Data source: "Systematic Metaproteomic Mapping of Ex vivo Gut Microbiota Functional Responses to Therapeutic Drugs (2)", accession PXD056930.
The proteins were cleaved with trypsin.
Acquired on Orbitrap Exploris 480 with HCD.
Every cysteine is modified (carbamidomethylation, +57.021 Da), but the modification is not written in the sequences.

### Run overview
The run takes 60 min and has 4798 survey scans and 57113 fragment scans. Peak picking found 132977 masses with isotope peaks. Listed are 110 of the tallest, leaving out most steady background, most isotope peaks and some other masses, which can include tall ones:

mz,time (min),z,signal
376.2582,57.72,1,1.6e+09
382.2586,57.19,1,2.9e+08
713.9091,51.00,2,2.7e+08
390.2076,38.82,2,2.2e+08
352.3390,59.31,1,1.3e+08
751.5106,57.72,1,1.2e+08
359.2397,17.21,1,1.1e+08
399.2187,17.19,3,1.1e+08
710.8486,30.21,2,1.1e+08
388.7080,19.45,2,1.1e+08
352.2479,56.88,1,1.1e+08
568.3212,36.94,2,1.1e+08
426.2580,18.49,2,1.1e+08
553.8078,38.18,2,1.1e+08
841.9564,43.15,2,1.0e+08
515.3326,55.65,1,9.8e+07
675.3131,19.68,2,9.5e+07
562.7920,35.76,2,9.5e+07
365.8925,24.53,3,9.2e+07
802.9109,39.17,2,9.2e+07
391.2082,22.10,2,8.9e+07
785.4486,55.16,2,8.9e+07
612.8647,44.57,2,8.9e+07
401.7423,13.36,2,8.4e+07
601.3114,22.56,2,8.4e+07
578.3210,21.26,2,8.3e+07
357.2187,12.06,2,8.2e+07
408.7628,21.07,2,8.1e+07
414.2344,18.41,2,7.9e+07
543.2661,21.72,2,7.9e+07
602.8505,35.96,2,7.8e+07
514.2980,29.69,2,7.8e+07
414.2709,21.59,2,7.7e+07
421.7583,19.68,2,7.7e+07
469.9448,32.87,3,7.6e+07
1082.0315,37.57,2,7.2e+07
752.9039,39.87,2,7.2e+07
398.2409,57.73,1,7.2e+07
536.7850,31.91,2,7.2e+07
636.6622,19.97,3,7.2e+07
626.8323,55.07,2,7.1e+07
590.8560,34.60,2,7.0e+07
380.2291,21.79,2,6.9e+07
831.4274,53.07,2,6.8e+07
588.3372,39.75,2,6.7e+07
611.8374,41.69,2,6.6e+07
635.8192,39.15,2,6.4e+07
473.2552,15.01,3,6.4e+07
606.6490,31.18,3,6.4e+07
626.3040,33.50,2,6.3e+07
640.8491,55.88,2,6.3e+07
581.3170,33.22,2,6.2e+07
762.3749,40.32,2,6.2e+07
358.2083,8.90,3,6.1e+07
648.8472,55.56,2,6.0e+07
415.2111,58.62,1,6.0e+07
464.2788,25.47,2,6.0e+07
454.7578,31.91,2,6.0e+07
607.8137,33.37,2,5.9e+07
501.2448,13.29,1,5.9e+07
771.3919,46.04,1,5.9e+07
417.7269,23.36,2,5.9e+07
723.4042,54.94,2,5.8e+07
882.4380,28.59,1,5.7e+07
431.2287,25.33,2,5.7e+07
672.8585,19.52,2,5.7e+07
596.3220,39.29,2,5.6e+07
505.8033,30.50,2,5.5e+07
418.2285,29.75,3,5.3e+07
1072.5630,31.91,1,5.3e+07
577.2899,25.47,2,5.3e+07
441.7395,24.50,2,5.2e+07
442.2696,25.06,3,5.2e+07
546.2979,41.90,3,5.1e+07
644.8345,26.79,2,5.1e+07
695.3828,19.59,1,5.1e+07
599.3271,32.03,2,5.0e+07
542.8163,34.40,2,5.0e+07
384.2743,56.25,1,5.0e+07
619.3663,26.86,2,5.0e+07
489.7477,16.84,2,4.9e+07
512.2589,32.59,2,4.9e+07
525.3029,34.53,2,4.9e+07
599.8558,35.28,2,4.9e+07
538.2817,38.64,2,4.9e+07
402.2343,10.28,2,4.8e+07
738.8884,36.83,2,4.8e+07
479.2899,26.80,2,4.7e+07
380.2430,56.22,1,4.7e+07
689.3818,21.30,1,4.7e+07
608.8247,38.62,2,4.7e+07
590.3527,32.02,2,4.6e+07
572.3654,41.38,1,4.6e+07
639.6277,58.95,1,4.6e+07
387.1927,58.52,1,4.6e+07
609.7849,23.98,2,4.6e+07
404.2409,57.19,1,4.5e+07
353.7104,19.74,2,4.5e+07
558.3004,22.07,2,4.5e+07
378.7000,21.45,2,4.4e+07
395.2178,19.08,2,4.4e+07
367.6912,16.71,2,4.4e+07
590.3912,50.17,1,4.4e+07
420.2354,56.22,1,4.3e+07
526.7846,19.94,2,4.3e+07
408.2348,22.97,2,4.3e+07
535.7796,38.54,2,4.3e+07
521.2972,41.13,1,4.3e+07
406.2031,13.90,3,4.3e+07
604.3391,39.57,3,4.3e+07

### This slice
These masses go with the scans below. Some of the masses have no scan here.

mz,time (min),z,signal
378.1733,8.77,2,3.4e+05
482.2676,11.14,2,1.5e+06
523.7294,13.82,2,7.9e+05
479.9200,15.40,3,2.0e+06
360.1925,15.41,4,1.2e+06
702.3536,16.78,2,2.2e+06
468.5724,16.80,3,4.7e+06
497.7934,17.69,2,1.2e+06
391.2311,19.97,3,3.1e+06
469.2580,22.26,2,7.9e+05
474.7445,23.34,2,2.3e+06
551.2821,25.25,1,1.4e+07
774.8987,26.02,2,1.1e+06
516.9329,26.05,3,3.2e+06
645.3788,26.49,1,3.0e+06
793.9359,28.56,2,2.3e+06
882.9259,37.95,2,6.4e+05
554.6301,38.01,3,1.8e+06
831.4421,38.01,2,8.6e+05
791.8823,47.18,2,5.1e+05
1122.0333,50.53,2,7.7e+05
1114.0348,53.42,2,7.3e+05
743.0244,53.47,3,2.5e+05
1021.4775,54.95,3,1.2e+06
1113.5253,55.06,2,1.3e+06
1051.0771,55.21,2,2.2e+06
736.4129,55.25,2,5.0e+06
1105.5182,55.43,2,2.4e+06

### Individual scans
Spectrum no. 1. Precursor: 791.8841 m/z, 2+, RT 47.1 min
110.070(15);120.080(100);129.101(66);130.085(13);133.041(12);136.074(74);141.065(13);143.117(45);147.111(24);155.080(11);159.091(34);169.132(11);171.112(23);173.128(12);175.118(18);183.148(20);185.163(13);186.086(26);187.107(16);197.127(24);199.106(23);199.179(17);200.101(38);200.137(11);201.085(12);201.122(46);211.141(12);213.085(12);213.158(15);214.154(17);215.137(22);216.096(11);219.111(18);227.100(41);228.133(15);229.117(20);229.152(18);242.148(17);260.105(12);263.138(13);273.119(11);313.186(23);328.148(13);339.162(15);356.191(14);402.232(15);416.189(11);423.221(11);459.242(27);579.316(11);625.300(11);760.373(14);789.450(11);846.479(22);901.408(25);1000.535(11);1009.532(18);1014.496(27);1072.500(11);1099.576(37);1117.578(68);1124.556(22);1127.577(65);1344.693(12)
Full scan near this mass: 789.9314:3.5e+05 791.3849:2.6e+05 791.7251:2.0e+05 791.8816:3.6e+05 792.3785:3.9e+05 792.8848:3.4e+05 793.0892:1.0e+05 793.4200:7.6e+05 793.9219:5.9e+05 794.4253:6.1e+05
Suggested sequence: ANSWDYGPLGVEFK (confidence 95%)
Interpreted peaks:
- 147.111: y1
- 423.221: y3
- 579.316: y5
- 789.450: y7
- 846.479: y8
- 1009.532: y9
- 1124.556: y10
- 186.086: b2
- 273.119: b3
- 129.101: y1-H2O
- 130.085: y1-NH3
- 120.080: F immonium
- 136.074: Y immonium
- 159.091: W immonium

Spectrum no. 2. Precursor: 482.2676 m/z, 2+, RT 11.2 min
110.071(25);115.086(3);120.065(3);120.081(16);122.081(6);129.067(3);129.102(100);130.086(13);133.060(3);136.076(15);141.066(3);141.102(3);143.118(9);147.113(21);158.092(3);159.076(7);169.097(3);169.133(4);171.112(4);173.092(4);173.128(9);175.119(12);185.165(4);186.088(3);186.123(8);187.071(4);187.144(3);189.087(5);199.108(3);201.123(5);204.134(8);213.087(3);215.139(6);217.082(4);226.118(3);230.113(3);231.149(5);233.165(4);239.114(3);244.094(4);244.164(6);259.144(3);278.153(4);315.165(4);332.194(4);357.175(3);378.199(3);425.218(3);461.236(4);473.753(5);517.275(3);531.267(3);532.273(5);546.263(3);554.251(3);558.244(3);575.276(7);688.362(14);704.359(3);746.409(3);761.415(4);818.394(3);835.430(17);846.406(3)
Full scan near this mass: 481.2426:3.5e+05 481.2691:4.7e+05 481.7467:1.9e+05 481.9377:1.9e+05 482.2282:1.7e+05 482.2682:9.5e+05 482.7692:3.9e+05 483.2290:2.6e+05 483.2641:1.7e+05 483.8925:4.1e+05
Suggested sequence: KFLNEQGK (confidence 90%)
Interpreted peaks:
- 147.113: y1
- 204.134: y2
- 332.194: y3
- 461.236: y4
- 575.276: y5
- 688.362: y6
- 835.430: y7
- 129.102: y1-H2O
- 130.086: y1-NH3
- 186.123: y2-H2O
- 315.165: y3-NH3
- 259.144: b2-NH3
- 473.753: parent-NH3^2+
- 357.175: internal LNE
- 120.081: F immonium

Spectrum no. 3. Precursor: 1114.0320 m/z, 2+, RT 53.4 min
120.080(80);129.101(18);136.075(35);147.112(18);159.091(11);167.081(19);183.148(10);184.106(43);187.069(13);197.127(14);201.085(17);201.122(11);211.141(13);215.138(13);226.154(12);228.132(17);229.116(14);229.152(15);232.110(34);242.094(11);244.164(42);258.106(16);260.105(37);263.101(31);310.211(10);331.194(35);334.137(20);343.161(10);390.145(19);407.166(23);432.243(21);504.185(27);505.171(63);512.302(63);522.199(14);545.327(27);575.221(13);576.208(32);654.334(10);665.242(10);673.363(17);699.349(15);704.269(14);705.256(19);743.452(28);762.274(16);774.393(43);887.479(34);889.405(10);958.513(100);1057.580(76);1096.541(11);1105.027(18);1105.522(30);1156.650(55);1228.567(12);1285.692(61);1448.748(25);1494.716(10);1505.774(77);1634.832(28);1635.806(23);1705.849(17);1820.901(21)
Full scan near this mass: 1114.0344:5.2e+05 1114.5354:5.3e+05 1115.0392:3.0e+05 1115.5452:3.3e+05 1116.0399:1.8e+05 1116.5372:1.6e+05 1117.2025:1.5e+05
Suggested sequence: QMFDAEGYEVVAINDLTSPK (confidence 99%)
Interpreted peaks:
- 147.112: y1
- 244.164: y2
- 331.194: y3
- 432.243: y4
- 545.327: y5
- 774.393: y7
- 887.479: y8
- 958.513: y9
- 1057.580: y10
- 1156.650: y11
- 1285.692: y12
- 1448.748: y13
- 1505.774: y14
- 1705.849: y16
- 260.105: b2
- 522.199: b4
- 129.101: y1-H2O
- 226.154: y2-H2O
- 242.094: b2-H2O
- 390.145: b3-NH3
- 504.185: b4-H2O
- 505.171: b4-NH3
- 575.221: b5-H2O
- 576.208: b5-NH3
- 704.269: b6-H2O
- 705.256: b6-NH3
- 762.274: b7-NH3
- 232.110: a2
- 1105.027: parent-H2O^2+
- 1105.522: parent-NH3^2+
- 187.069: internal DA
- 197.127: internal LT-H2O
- 201.085: internal AE
- 201.122: internal EV-CO
- 215.138: internal LT
- 228.132: internal IN
- 229.116: internal EV
- 258.106: internal AEG
- 263.101: internal FD
- 334.137: internal FDA
- 343.161: internal IND
- 120.080: F immonium
- 136.075: Y immonium

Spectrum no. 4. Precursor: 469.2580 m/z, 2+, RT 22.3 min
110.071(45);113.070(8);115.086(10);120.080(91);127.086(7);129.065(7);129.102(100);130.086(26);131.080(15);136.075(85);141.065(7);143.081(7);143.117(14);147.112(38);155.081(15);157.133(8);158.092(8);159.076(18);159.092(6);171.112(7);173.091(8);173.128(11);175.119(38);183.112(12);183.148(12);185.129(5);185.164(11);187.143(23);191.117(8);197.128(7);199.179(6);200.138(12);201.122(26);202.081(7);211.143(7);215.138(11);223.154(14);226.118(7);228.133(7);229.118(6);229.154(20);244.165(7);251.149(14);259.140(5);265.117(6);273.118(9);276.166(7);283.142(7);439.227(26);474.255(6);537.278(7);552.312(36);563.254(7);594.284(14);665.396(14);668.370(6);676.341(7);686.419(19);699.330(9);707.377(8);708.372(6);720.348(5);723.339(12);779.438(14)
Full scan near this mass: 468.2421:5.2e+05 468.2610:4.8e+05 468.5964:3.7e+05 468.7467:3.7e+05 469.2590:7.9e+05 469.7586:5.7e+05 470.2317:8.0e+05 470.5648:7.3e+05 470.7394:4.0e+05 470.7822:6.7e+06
Suggested sequence: ASNLLYTR (confidence 99%)
Interpreted peaks:
- 175.119: y1
- 276.166: y2
- 439.227: y3
- 552.312: y4
- 665.396: y5
- 779.438: y6
- 159.076: b2
- 273.118: b3
- 158.092: y1-NH3
- 259.140: y2-NH3
- 141.065: b2-H2O
- 131.080: a2
- 136.075: Y immonium

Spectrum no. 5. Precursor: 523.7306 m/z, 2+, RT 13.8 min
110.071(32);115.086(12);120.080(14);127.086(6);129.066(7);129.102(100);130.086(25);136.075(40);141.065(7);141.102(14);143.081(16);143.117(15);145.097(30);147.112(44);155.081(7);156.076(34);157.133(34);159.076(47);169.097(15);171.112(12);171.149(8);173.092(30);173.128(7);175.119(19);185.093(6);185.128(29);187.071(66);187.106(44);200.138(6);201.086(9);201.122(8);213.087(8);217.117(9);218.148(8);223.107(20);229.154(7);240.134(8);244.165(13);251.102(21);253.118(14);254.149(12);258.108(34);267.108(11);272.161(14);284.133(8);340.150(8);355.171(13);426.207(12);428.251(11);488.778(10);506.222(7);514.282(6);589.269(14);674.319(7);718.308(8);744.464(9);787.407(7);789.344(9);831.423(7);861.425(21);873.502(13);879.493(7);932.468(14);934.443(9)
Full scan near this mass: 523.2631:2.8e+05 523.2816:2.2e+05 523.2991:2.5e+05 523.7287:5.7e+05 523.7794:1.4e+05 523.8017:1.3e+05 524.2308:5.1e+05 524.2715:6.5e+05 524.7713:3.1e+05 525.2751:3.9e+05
Suggested sequence: DAAAEYAAQH (confidence 99%)
Interpreted peaks:
- 156.076: y1
- 284.133: y2
- 355.171: y3
- 426.207: y4
- 589.269: y5
- 718.308: y6
- 789.344: y7
- 187.071: b2
- 258.108: b3
- 267.108: y2-NH3
- 159.076: a2
- 110.071: H immonium
- 136.075: Y immonium

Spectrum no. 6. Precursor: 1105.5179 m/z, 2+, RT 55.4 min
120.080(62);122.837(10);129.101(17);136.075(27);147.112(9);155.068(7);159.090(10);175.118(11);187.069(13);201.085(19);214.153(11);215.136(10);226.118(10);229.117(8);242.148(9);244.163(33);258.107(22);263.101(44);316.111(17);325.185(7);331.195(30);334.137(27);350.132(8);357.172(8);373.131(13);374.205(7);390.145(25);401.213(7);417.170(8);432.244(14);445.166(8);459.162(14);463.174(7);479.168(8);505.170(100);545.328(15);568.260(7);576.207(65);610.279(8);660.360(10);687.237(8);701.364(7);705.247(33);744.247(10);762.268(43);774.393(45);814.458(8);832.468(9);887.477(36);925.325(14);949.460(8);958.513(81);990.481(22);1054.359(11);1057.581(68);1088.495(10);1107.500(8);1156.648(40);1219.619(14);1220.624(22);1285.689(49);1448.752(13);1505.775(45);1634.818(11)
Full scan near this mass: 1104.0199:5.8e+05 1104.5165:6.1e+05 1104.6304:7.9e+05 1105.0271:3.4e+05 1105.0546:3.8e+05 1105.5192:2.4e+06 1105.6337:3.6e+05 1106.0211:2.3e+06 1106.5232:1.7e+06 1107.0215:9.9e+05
Against scan 3, this peptide measures about 17.03 Da lighter. Shared peaks include that scan's y7, y8, y9, y10, y11, y12, y13 and y14. Moved by the same mass: that scan's b4 to 505.170.
Suggested sequence: (pyro)-QMFDAEGYEVVAINDLTSPK (confidence 99%)
Interpreted peaks:
- 147.112: y1
- 244.163: y2
- 331.195: y3
- 432.244: y4
- 545.328: y5
- 774.393: y7
- 887.477: y8
- 958.513: y9
- 1057.581: y10
- 1156.648: y11
- 1285.689: y12
- 1448.752: y13
- 1505.775: y14
- 1634.818: y15
- 390.145: b3
- 505.170: b4
- 576.207: b5
- 705.247: b6
- 762.268: b7
- 925.325: b8
- 129.101: y1-H2O
- 687.237: b6-H2O
- 187.069: internal DA
- 201.085: internal AE
- 215.136: internal LT
- 229.117: internal EV
- 258.107: internal AEG
- 263.101: internal FD
- 316.111: internal DAE
- 334.137: internal FDA
- 350.132: internal EGY
- 373.131: internal DAEG
- 120.080: F immonium
- 136.075: Y immonium

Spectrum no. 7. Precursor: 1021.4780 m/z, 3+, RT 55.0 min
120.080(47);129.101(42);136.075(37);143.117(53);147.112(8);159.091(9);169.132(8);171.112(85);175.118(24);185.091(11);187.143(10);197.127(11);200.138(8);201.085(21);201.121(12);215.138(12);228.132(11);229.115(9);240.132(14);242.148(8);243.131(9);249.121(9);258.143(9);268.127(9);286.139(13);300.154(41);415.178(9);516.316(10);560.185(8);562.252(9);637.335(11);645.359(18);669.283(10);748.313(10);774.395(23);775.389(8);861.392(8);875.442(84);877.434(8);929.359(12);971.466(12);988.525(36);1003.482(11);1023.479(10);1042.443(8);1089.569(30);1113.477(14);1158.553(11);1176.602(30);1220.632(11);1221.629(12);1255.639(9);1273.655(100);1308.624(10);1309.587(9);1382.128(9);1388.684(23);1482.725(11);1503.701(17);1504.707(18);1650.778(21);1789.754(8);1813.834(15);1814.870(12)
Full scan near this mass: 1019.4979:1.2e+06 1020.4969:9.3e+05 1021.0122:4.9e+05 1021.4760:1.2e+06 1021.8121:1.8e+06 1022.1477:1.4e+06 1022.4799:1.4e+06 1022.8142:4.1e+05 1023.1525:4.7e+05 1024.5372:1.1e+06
Suggested sequence: VAEFDDALMEKYFDDPSTITEEEVLR (confidence 99%)
Interpreted peaks:
- 175.118: y1
- 516.316: y4
- 645.359: y5
- 774.395: y6
- 875.442: y7
- 988.525: y8
- 1089.569: y9
- 1176.602: y10
- 1273.655: y11
- 637.335: y11^2+
- 1388.684: y12
- 1503.701: y13
- 1650.778: y14
- 1813.834: y15
- 971.466: y16^2+
- 1382.128: y23^2+
- 171.112: b2
- 300.154: b3
- 562.252: b5
- 748.313: b7
- 861.392: b8
- 1789.754: b15
- 1255.639: y11-H2O
- 143.117: a2
- 185.091: internal PS
- 187.143: internal TI-CO
- 197.127: internal TI-H2O
- 201.085: internal AE
- 201.121: internal EV-CO
- 215.138: internal TI
- 229.115: internal EV
- 240.132: internal EK-H2O
- 258.143: internal EK
- 268.127: internal PST-H2O
- 286.139: internal PST
- 415.178: internal DDAL
- 120.080: F immonium
- 136.075: Y immonium
- 1504.707: y13 iso1

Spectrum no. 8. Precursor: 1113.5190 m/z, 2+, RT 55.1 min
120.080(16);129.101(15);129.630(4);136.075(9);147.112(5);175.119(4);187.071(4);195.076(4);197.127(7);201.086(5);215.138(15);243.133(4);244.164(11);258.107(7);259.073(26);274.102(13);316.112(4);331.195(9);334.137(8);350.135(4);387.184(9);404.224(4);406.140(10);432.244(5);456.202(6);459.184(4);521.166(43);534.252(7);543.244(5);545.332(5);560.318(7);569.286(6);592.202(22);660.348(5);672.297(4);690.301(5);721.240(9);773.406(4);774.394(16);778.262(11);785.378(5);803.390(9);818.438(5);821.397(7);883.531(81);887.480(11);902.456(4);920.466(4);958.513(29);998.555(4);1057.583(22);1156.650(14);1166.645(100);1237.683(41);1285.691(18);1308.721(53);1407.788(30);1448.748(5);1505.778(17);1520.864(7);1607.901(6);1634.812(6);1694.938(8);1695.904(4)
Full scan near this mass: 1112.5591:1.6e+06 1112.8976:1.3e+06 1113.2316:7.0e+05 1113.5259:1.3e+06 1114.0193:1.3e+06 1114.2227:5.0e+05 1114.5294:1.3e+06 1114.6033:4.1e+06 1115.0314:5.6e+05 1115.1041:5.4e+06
Compared with scan 6, this peptide measures about 16.00 Da heavier. The peaks in common include scan 6's y8, y9, y10, y11, y12, y13, y14 and y15. Shifted by that mass: scan 6's b3 to 406.140, b4 to 521.166, b5 to 592.202, b6 to 721.240, b7 to 778.262.
Suggested sequence: (pyro)-QM(ox)FDAEGYEVVAINDLTSPK (confidence 99%)
Interpreted peaks:
- 147.112: y1
- 244.164: y2
- 331.195: y3
- 432.244: y4
- 660.348: y6
- 774.394: y7
- 887.480: y8
- 958.513: y9
- 1057.583: y10
- 1156.650: y11
- 1285.691: y12
- 1448.748: y13
- 1505.778: y14
- 1634.812: y15
- 259.073: b2
- 406.140: b3
- 521.166: b4
- 592.202: b5
- 721.240: b6
- 778.262: b7
- 129.101: y1-H2O
- 195.076: b2-CH4SO
- 258.107: internal AEG
- 316.112: internal DAE
- 334.137: internal FDA
- 350.135: internal EGY
- 120.080: F immonium
- 136.075: Y immonium

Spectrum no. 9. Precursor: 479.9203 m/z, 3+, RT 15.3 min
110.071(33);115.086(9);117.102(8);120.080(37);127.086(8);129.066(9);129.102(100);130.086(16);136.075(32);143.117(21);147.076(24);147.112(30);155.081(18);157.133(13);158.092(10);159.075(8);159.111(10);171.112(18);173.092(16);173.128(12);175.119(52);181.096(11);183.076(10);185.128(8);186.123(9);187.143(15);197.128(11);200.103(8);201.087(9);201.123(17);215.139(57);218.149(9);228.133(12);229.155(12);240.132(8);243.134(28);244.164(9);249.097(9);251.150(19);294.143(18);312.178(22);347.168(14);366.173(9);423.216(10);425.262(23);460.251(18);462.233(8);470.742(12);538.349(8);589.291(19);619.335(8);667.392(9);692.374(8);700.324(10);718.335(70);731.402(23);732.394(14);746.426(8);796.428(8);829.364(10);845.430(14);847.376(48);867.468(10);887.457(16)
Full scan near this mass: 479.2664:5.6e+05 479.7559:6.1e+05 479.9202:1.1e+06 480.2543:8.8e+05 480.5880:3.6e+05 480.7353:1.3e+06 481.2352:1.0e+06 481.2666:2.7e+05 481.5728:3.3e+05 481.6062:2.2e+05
Suggested sequence: EANQKAEEIIHR (confidence 95%)
Interpreted peaks:
- 175.119: y1
- 312.178: y2
- 425.262: y3
- 538.349: y4
- 667.392: y5
- 796.428: y6
- 867.468: y7
- 619.335: y10^2+
- 201.087: b2
- 158.092: y1-NH3
- 183.076: b2-H2O
- 173.092: a2
- 110.071: H immonium

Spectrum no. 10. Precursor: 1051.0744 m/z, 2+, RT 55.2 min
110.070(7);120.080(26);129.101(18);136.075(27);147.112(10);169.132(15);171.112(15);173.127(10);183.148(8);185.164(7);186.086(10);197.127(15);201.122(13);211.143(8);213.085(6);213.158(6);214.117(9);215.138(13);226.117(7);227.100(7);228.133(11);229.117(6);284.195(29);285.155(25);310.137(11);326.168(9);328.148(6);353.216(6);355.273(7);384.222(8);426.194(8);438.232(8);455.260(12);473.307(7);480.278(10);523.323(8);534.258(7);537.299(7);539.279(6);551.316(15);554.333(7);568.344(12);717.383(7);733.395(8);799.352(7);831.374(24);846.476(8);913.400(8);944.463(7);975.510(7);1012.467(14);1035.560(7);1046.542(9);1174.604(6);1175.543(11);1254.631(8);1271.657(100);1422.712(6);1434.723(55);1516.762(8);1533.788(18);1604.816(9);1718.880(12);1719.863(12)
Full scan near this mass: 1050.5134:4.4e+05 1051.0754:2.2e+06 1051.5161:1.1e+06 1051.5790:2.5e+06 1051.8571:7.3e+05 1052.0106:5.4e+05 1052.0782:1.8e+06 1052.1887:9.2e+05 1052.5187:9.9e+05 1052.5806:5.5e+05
Suggested sequence: IGLVNAVYPQAELMENVLK (confidence 99%)
Interpreted peaks:
- 147.112: y1
- 473.307: y4
- 733.395: y6
- 846.476: y7
- 975.510: y8
- 1046.542: y9
- 1174.604: y10
- 1271.657: y11
- 1434.723: y12
- 1533.788: y13
- 1604.816: y14
- 1718.880: y15
- 171.112: b2
- 284.195: b3
- 568.344: b6
- 129.101: y1-H2O
- 1254.631: y11-NH3
- 1516.762: y13-NH3
- 480.278: b5-NH3
- 551.316: b6-NH3
- 185.164: internal LV-CO
- 186.086: internal NA
- 213.158: internal LV
- 214.117: internal VN
- 226.117: internal PQ
- 285.155: internal VNA
- 384.222: internal GLVN
- 426.194: internal PQAE
- 539.279: internal PQAEL
- 136.075: Y immonium

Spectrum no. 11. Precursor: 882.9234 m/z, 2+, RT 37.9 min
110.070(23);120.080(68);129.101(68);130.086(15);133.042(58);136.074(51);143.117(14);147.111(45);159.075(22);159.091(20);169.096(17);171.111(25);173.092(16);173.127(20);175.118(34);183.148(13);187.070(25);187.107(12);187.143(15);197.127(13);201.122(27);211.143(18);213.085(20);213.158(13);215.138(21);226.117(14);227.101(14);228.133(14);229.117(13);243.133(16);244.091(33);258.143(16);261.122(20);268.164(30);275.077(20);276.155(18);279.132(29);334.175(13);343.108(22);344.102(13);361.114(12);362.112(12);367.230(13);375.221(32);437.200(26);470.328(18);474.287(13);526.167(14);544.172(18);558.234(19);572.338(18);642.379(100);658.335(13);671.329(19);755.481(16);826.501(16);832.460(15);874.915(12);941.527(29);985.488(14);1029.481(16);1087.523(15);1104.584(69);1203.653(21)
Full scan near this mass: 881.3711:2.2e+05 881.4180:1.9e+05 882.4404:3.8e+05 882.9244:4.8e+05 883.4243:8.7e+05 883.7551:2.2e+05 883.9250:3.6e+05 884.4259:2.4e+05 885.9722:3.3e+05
Suggested sequence: EACNSVYDALPAVVEK (confidence 99%)
Interpreted peaks:
- 147.111: y1
- 276.155: y2
- 375.221: y3
- 474.287: y4
- 642.379: y6
- 826.501: y8
- 941.527: y9
- 1104.584: y10
- 1203.653: y11
- 361.114: b3
- 129.101: y1-H2O
- 130.086: y1-NH3
- 258.143: y2-H2O
- 343.108: b3-H2O
- 544.172: b5-H2O
- 173.092: a2
- 268.164: internal PAV
- 344.102: internal CNS-H2O
- 362.112: internal CNS
- 367.230: internal PAVV
- 133.042: C(cam) immonium
- 136.074: Y immonium

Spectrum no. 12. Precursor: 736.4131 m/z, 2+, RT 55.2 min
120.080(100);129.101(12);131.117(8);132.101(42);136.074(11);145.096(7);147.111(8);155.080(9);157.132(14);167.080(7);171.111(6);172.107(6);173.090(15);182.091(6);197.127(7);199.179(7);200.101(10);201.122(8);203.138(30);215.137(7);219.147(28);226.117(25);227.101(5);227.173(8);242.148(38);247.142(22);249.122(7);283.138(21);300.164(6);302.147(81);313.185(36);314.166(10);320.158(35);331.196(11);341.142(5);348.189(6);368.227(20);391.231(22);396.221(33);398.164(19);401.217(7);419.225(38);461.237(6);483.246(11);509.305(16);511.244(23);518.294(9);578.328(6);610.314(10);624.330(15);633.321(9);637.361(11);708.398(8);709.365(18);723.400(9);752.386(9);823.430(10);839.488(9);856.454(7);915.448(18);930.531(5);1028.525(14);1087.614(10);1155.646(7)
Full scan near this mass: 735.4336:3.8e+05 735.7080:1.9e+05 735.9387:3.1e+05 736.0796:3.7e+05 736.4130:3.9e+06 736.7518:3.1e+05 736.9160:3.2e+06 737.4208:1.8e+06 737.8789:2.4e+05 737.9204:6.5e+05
Suggested sequence: ATFVVDPQGIIQAI (confidence 99%)
Interpreted peaks:
- 132.101: y1
- 203.138: y2
- 331.196: y3
- 839.488: y8
- 173.090: b2
- 320.158: b3
- 419.225: b4
- 518.294: b5
- 633.321: b6
- 915.448: b9
- 1028.525: b10
- 313.185: y3-H2O
- 314.166: y3-NH3
- 155.080: b2-H2O
- 302.147: b3-H2O
- 401.217: b4-H2O
- 145.096: a2
- 391.231: a4
- 171.111: internal GI
- 172.107: internal QA-CO
- 199.179: internal II-CO
- 200.101: internal QA
- 219.147: internal FV-CO
- 226.117: internal PQ
- 227.173: internal II
- 242.148: internal IQ
- 247.142: internal FV
- 249.122: internal TF
- 283.138: internal PQG
- 341.142: internal DPQ
- 348.189: internal TFV
- 396.221: internal PQGI
- 398.164: internal DPQG
- 461.237: internal FVVD
- 509.305: internal PQGII
- 637.361: internal PQGIIQ
- 120.080: F immonium

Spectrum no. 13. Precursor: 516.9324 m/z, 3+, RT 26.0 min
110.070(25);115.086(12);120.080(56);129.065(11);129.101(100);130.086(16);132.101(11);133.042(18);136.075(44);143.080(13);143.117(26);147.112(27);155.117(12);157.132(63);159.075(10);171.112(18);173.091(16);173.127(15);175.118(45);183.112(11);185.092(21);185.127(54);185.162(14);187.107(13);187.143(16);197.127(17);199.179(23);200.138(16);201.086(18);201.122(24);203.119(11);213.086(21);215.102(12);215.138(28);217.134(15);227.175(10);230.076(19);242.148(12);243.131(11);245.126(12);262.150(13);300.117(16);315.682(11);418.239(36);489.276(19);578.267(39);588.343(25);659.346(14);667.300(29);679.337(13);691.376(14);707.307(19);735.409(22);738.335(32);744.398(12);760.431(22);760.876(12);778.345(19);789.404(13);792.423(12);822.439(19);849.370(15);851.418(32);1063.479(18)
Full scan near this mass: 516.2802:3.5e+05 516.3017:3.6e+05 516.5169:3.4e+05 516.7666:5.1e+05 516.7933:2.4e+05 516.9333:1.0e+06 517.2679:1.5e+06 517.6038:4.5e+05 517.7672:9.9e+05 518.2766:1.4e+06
Suggested sequence: IPFKDVAAECGVSR (confidence 99%)
Interpreted peaks:
- 175.118: y1
- 262.150: y2
- 418.239: y4
- 578.267: y5
- 707.307: y6
- 778.345: y7
- 1063.479: y10
- 245.126: y2-NH3
- 120.080: F immonium
- 133.042: C(cam) immonium

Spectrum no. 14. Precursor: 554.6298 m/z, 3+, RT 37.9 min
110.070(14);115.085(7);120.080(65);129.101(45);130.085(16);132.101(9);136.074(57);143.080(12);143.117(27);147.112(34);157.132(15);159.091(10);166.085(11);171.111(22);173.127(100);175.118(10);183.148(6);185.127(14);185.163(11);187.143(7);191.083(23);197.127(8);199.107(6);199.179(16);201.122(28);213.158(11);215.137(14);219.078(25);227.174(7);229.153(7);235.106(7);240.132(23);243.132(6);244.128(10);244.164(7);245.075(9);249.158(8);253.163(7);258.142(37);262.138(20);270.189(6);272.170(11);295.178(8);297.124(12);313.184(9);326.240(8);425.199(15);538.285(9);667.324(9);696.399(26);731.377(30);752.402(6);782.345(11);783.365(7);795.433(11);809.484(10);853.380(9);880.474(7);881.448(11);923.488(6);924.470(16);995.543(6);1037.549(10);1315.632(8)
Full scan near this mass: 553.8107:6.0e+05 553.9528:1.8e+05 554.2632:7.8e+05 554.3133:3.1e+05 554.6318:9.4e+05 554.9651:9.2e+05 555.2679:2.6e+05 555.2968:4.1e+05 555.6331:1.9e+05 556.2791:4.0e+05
Suggested sequence: SLIRPELADELYDK (confidence 99%)
Interpreted peaks:
- 147.112: y1
- 262.138: y2
- 425.199: y3
- 538.285: y4
- 667.324: y5
- 782.345: y6
- 853.380: y7
- 731.377: y12^2+
- 201.122: b2
- 696.399: b6
- 809.484: b7
- 995.543: b9
- 129.101: y1-H2O
- 130.085: y1-NH3
- 244.128: y2-H2O
- 173.127: a2
- 136.074: Y immonium

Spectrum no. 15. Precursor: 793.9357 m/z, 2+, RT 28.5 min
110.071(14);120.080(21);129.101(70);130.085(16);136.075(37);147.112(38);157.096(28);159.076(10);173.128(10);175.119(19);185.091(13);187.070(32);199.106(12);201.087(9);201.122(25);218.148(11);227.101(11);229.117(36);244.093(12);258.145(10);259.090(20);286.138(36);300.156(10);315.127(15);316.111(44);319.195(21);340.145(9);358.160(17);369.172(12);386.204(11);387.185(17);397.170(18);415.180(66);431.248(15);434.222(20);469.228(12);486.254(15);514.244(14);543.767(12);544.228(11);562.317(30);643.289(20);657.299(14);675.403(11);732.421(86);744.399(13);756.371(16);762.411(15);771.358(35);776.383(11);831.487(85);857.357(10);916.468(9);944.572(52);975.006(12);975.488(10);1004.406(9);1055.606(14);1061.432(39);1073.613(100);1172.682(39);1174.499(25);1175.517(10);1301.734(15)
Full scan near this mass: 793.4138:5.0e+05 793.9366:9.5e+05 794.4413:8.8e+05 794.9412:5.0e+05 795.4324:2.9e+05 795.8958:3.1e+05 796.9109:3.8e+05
Suggested sequence: VGEEVEIVGIKDTAK (confidence 99%)
Interpreted peaks:
- 147.112: y1
- 218.148: y2
- 319.195: y3
- 434.222: y4
- 562.317: y5
- 675.403: y6
- 732.421: y7
- 831.487: y8
- 944.572: y9
- 1073.613: y10
- 1172.682: y11
- 1301.734: y12
- 744.399: y14^2+
- 157.096: b2
- 286.138: b3
- 415.180: b4
- 514.244: b5
- 643.289: b6
- 756.371: b7
- 130.085: y1-NH3
- 201.122: y2-NH3
- 1055.606: y10-H2O
- 397.170: b4-H2O
- 129.101: a2
- 258.145: a3
- 387.185: a4
- 486.254: a5
- 159.076: internal GE-CO
- 187.070: internal GE
- 229.117: internal EV
- 259.090: internal EE
- 316.111: internal GEE
- 358.160: internal EEV

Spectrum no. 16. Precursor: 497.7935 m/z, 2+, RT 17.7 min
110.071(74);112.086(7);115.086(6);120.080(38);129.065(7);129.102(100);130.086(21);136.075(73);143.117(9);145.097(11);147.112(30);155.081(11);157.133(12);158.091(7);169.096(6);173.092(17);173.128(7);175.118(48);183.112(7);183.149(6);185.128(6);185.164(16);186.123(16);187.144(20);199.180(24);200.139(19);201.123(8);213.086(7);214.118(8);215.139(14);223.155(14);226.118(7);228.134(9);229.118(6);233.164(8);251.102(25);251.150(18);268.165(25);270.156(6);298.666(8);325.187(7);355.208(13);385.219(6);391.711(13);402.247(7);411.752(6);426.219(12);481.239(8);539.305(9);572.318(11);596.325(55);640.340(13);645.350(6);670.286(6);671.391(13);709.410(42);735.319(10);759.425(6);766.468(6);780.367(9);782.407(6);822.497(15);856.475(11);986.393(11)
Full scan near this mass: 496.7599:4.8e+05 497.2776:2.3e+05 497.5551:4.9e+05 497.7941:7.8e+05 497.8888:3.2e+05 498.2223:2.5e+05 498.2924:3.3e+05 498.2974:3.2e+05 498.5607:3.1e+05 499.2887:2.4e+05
Suggested sequence: ATILGHVQR (confidence 99%)
Interpreted peaks:
- 175.118: y1
- 402.247: y3
- 539.305: y4
- 270.156: y4^2+
- 596.325: y5
- 298.666: y5^2+
- 709.410: y6
- 355.208: y6^2+
- 822.497: y7
- 411.752: y7^2+
- 173.092: b2
- 158.091: y1-NH3
- 385.219: y3-NH3
- 155.081: b2-H2O
- 268.165: b3-H2O
- 145.097: a2
- 110.071: H immonium
- 112.086: R-NH3 immonium

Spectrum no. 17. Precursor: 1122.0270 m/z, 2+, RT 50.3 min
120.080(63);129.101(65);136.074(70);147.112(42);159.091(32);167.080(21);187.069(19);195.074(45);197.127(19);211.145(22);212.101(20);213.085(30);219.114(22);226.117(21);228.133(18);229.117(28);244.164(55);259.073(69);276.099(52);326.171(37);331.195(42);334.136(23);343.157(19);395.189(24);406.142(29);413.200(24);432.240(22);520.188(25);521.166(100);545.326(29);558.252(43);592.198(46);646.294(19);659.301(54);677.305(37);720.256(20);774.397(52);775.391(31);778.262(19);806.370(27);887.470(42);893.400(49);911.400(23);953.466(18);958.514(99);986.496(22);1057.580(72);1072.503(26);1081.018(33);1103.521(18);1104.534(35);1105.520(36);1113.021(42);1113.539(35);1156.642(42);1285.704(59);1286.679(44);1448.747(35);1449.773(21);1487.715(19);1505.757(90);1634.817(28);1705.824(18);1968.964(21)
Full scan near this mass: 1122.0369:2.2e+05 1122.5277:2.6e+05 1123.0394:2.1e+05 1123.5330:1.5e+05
Relative to scan 3, this peptide measures about 15.99 Da heavier. Shared peaks include that scan's y8, y9, y10, y11, y12, y13, y14 and y16. Moved by the same mass: scan 3's b2 to 276.099.
Suggested sequence: QM(ox)FDAEGYEVVAINDLTSPK (confidence 99%)
Interpreted peaks:
- 147.112: y1
- 244.164: y2
- 331.195: y3
- 432.240: y4
- 545.326: y5
- 774.397: y7
- 887.470: y8
- 958.514: y9
- 1057.580: y10
- 1156.642: y11
- 1285.704: y12
- 1448.747: y13
- 1505.757: y14
- 1634.817: y15
- 1705.824: y16
- 276.099: b2
- 129.101: y1-H2O
- 212.101: b2-CH4SO
- 259.073: b2-NH3
- 406.142: b3-NH3
- 520.188: b4-H2O
- 521.166: b4-NH3
- 592.198: b5-NH3
- 720.256: b6-H2O
- 778.262: b7-NH3
- 1113.021: parent-H2O^2+
- 187.069: internal DA
- 228.133: internal IN
- 229.117: internal EV
- 334.136: internal FDA
- 343.157: internal IND
- 120.080: F immonium
- 136.074: Y immonium

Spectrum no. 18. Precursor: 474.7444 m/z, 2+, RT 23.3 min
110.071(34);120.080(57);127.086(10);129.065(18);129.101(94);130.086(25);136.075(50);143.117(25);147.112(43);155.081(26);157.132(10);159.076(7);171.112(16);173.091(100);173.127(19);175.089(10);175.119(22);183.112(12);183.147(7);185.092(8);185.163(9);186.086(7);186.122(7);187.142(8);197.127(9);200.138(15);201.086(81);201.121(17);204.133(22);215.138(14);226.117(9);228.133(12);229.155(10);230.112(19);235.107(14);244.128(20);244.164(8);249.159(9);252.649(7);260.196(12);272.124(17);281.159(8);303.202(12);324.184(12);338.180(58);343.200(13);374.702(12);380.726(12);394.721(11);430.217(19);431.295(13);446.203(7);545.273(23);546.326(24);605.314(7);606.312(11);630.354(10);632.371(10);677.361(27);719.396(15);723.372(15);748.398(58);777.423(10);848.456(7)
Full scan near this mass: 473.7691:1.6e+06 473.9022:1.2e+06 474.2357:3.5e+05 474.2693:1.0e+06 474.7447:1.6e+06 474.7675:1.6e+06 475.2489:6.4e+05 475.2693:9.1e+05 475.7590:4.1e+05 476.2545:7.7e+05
Suggested sequence: AEAMDKVGK (confidence 99%)
Interpreted peaks:
- 147.112: y1
- 204.133: y2
- 303.202: y3
- 431.295: y4
- 546.326: y5
- 677.361: y6
- 748.398: y7
- 374.702: y7^2+
- 201.086: b2
- 272.124: b3
- 129.101: y1-H2O
- 130.086: y1-NH3
- 186.122: y2-H2O
- 430.217: y8-H2O^2+
- 173.091: a2
- 244.128: a3
- 446.203: internal AMDK

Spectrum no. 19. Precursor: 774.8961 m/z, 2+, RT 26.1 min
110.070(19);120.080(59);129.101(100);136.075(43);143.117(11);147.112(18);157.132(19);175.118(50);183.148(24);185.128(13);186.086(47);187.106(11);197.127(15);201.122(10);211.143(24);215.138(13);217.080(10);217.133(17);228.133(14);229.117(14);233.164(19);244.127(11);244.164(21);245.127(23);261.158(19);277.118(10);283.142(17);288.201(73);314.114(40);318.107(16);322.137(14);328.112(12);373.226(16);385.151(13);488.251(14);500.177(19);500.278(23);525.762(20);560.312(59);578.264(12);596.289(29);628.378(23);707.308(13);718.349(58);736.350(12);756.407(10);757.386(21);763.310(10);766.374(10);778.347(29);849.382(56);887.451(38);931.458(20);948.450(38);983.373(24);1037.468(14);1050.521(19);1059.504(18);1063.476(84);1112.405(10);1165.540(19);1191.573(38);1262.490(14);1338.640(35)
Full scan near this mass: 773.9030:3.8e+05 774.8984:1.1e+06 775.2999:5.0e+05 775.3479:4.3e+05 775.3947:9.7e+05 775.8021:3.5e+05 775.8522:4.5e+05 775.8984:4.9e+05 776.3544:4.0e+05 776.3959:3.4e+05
The same neutral mass as scan 13, in a different charge state and at about the same time. The peaks in common include scan 13's y1, y5, y6, y7 and y10.
Suggested sequence: IPFKDVAAECGVSR (confidence 99%)
Interpreted peaks:
- 175.118: y1
- 578.264: y5
- 707.308: y6
- 778.347: y7
- 849.382: y8
- 948.450: y9
- 1063.476: y10
- 1191.573: y11
- 596.289: y11^2+
- 1338.640: y12
- 718.349: y13^2+
- 211.143: b2
- 183.148: a2
- 766.374: parent-NH3^2+
- 244.127: internal GVS
- 488.251: internal PFKD
- 120.080: F immonium

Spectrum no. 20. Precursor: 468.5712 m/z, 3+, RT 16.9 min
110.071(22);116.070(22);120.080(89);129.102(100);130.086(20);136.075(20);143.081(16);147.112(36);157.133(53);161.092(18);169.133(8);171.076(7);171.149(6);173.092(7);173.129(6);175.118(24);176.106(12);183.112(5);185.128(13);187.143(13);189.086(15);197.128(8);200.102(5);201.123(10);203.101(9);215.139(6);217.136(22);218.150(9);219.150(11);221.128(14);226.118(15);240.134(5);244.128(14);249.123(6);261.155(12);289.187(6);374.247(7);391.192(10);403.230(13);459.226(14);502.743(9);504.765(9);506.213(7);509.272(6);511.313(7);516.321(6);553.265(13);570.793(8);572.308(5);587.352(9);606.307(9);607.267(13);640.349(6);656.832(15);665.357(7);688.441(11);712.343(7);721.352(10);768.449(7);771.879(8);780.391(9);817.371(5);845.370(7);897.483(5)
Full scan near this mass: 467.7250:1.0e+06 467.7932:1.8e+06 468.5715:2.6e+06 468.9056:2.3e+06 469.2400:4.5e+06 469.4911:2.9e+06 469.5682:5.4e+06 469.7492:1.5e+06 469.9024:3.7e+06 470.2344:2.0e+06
Suggested sequence: LDKSDEEAINAAK (confidence 90%)
Interpreted peaks:
- 147.112: y1
- 218.150: y2
- 289.187: y3
- 403.230: y4
- 516.321: y5
- 587.352: y6
- 129.102: y1-H2O
- 130.086: y1-NH3
- 201.123: a2

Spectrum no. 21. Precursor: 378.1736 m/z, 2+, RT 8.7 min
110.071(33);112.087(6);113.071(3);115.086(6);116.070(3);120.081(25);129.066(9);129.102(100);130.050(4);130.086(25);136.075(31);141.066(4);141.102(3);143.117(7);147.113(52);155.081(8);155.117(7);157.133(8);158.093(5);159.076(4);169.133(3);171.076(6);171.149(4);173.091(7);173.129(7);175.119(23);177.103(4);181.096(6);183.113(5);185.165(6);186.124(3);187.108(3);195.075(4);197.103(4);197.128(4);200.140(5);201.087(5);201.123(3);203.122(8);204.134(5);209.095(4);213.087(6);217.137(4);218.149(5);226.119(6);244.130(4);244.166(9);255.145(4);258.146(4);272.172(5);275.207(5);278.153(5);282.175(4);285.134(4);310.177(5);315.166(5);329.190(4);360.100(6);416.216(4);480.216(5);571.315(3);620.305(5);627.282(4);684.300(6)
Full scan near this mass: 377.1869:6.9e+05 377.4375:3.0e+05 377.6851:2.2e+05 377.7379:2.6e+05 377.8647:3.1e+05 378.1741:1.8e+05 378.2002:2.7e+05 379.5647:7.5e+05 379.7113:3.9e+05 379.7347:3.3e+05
Suggested sequence: AGFM(ox)EGK (confidence 99%)
Interpreted peaks:
- 147.113: y1
- 204.134: y2
- 480.216: y4
- 627.282: y5
- 684.300: y6
- 129.066: b2
- 129.102: y1-H2O
- 130.086: y1-NH3
- 186.124: y2-H2O
- 187.108: y2-NH3
- 315.166: y3-H2O
- 416.216: y4-CH4SO
- 620.305: y6-CH4SO
- 120.081: F immonium

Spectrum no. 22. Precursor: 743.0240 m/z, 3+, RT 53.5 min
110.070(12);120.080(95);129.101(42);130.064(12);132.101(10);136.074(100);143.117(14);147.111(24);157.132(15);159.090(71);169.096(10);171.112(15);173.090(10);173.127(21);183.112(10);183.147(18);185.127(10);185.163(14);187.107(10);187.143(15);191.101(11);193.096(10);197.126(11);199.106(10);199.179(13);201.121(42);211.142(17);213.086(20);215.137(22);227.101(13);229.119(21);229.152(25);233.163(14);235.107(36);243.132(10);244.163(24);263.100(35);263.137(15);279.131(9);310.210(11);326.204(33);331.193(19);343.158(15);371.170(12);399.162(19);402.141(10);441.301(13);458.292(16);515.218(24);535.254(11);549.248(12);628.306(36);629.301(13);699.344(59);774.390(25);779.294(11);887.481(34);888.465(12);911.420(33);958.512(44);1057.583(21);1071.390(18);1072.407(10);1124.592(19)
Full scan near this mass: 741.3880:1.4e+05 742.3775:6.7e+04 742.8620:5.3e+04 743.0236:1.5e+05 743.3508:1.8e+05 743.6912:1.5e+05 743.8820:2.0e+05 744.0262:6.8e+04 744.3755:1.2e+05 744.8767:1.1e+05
Same neutral mass as scan 3, at another charge and at about the same time. The peaks in common include that scan's y1, y2, y3, y7, y8, y9 and y10.
Suggested sequence: QMFDAEGYEVVAINDLTSPK (confidence 90%)
Interpreted peaks:
- 147.111: y1
- 244.163: y2
- 331.193: y3
- 774.390: y7
- 887.481: y8
- 958.512: y9
- 1057.583: y10
- 779.294: b7
- 1071.390: b9
- 129.101: y1-H2O
- 343.158: internal IND
- 120.080: F immonium
- 136.074: Y immonium

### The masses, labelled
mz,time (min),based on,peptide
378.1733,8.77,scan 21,AGFM(ox)EGK
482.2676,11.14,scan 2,KFLNEQGK
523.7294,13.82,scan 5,DAAAEYAAQH
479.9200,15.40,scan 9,EANQKAEEIIHR
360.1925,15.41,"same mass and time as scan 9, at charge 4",EANQKAEEIIHR
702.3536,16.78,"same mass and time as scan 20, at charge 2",LDKSDEEAINAAK
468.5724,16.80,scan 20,LDKSDEEAINAAK
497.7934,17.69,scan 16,ATILGHVQR
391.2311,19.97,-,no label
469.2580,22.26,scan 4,ASNLLYTR
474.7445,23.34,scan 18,AEAMDKVGK
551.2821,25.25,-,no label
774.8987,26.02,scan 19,IPFKDVAAECGVSR
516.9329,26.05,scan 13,IPFKDVAAECGVSR
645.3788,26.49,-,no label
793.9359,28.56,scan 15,VGEEVEIVGIKDTAK
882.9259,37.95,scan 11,EACNSVYDALPAVVEK
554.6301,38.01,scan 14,SLIRPELADELYDK
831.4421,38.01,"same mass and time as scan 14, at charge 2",SLIRPELADELYDK
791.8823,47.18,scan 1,ANSWDYGPLGVEFK
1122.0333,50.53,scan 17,QM(ox)FDAEGYEVVAINDLTSPK
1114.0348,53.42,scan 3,QMFDAEGYEVVAINDLTSPK
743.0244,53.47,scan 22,QMFDAEGYEVVAINDLTSPK
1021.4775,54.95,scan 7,VAEFDDALMEKYFDDPSTITEEEVLR
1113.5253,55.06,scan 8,(pyro)-QM(ox)FDAEGYEVVAINDLTSPK
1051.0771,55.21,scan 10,IGLVNAVYPQAELMENVLK
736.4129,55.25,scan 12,ATFVVDPQGIIQAI
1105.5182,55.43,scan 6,(pyro)-QMFDAEGYEVVAINDLTSPK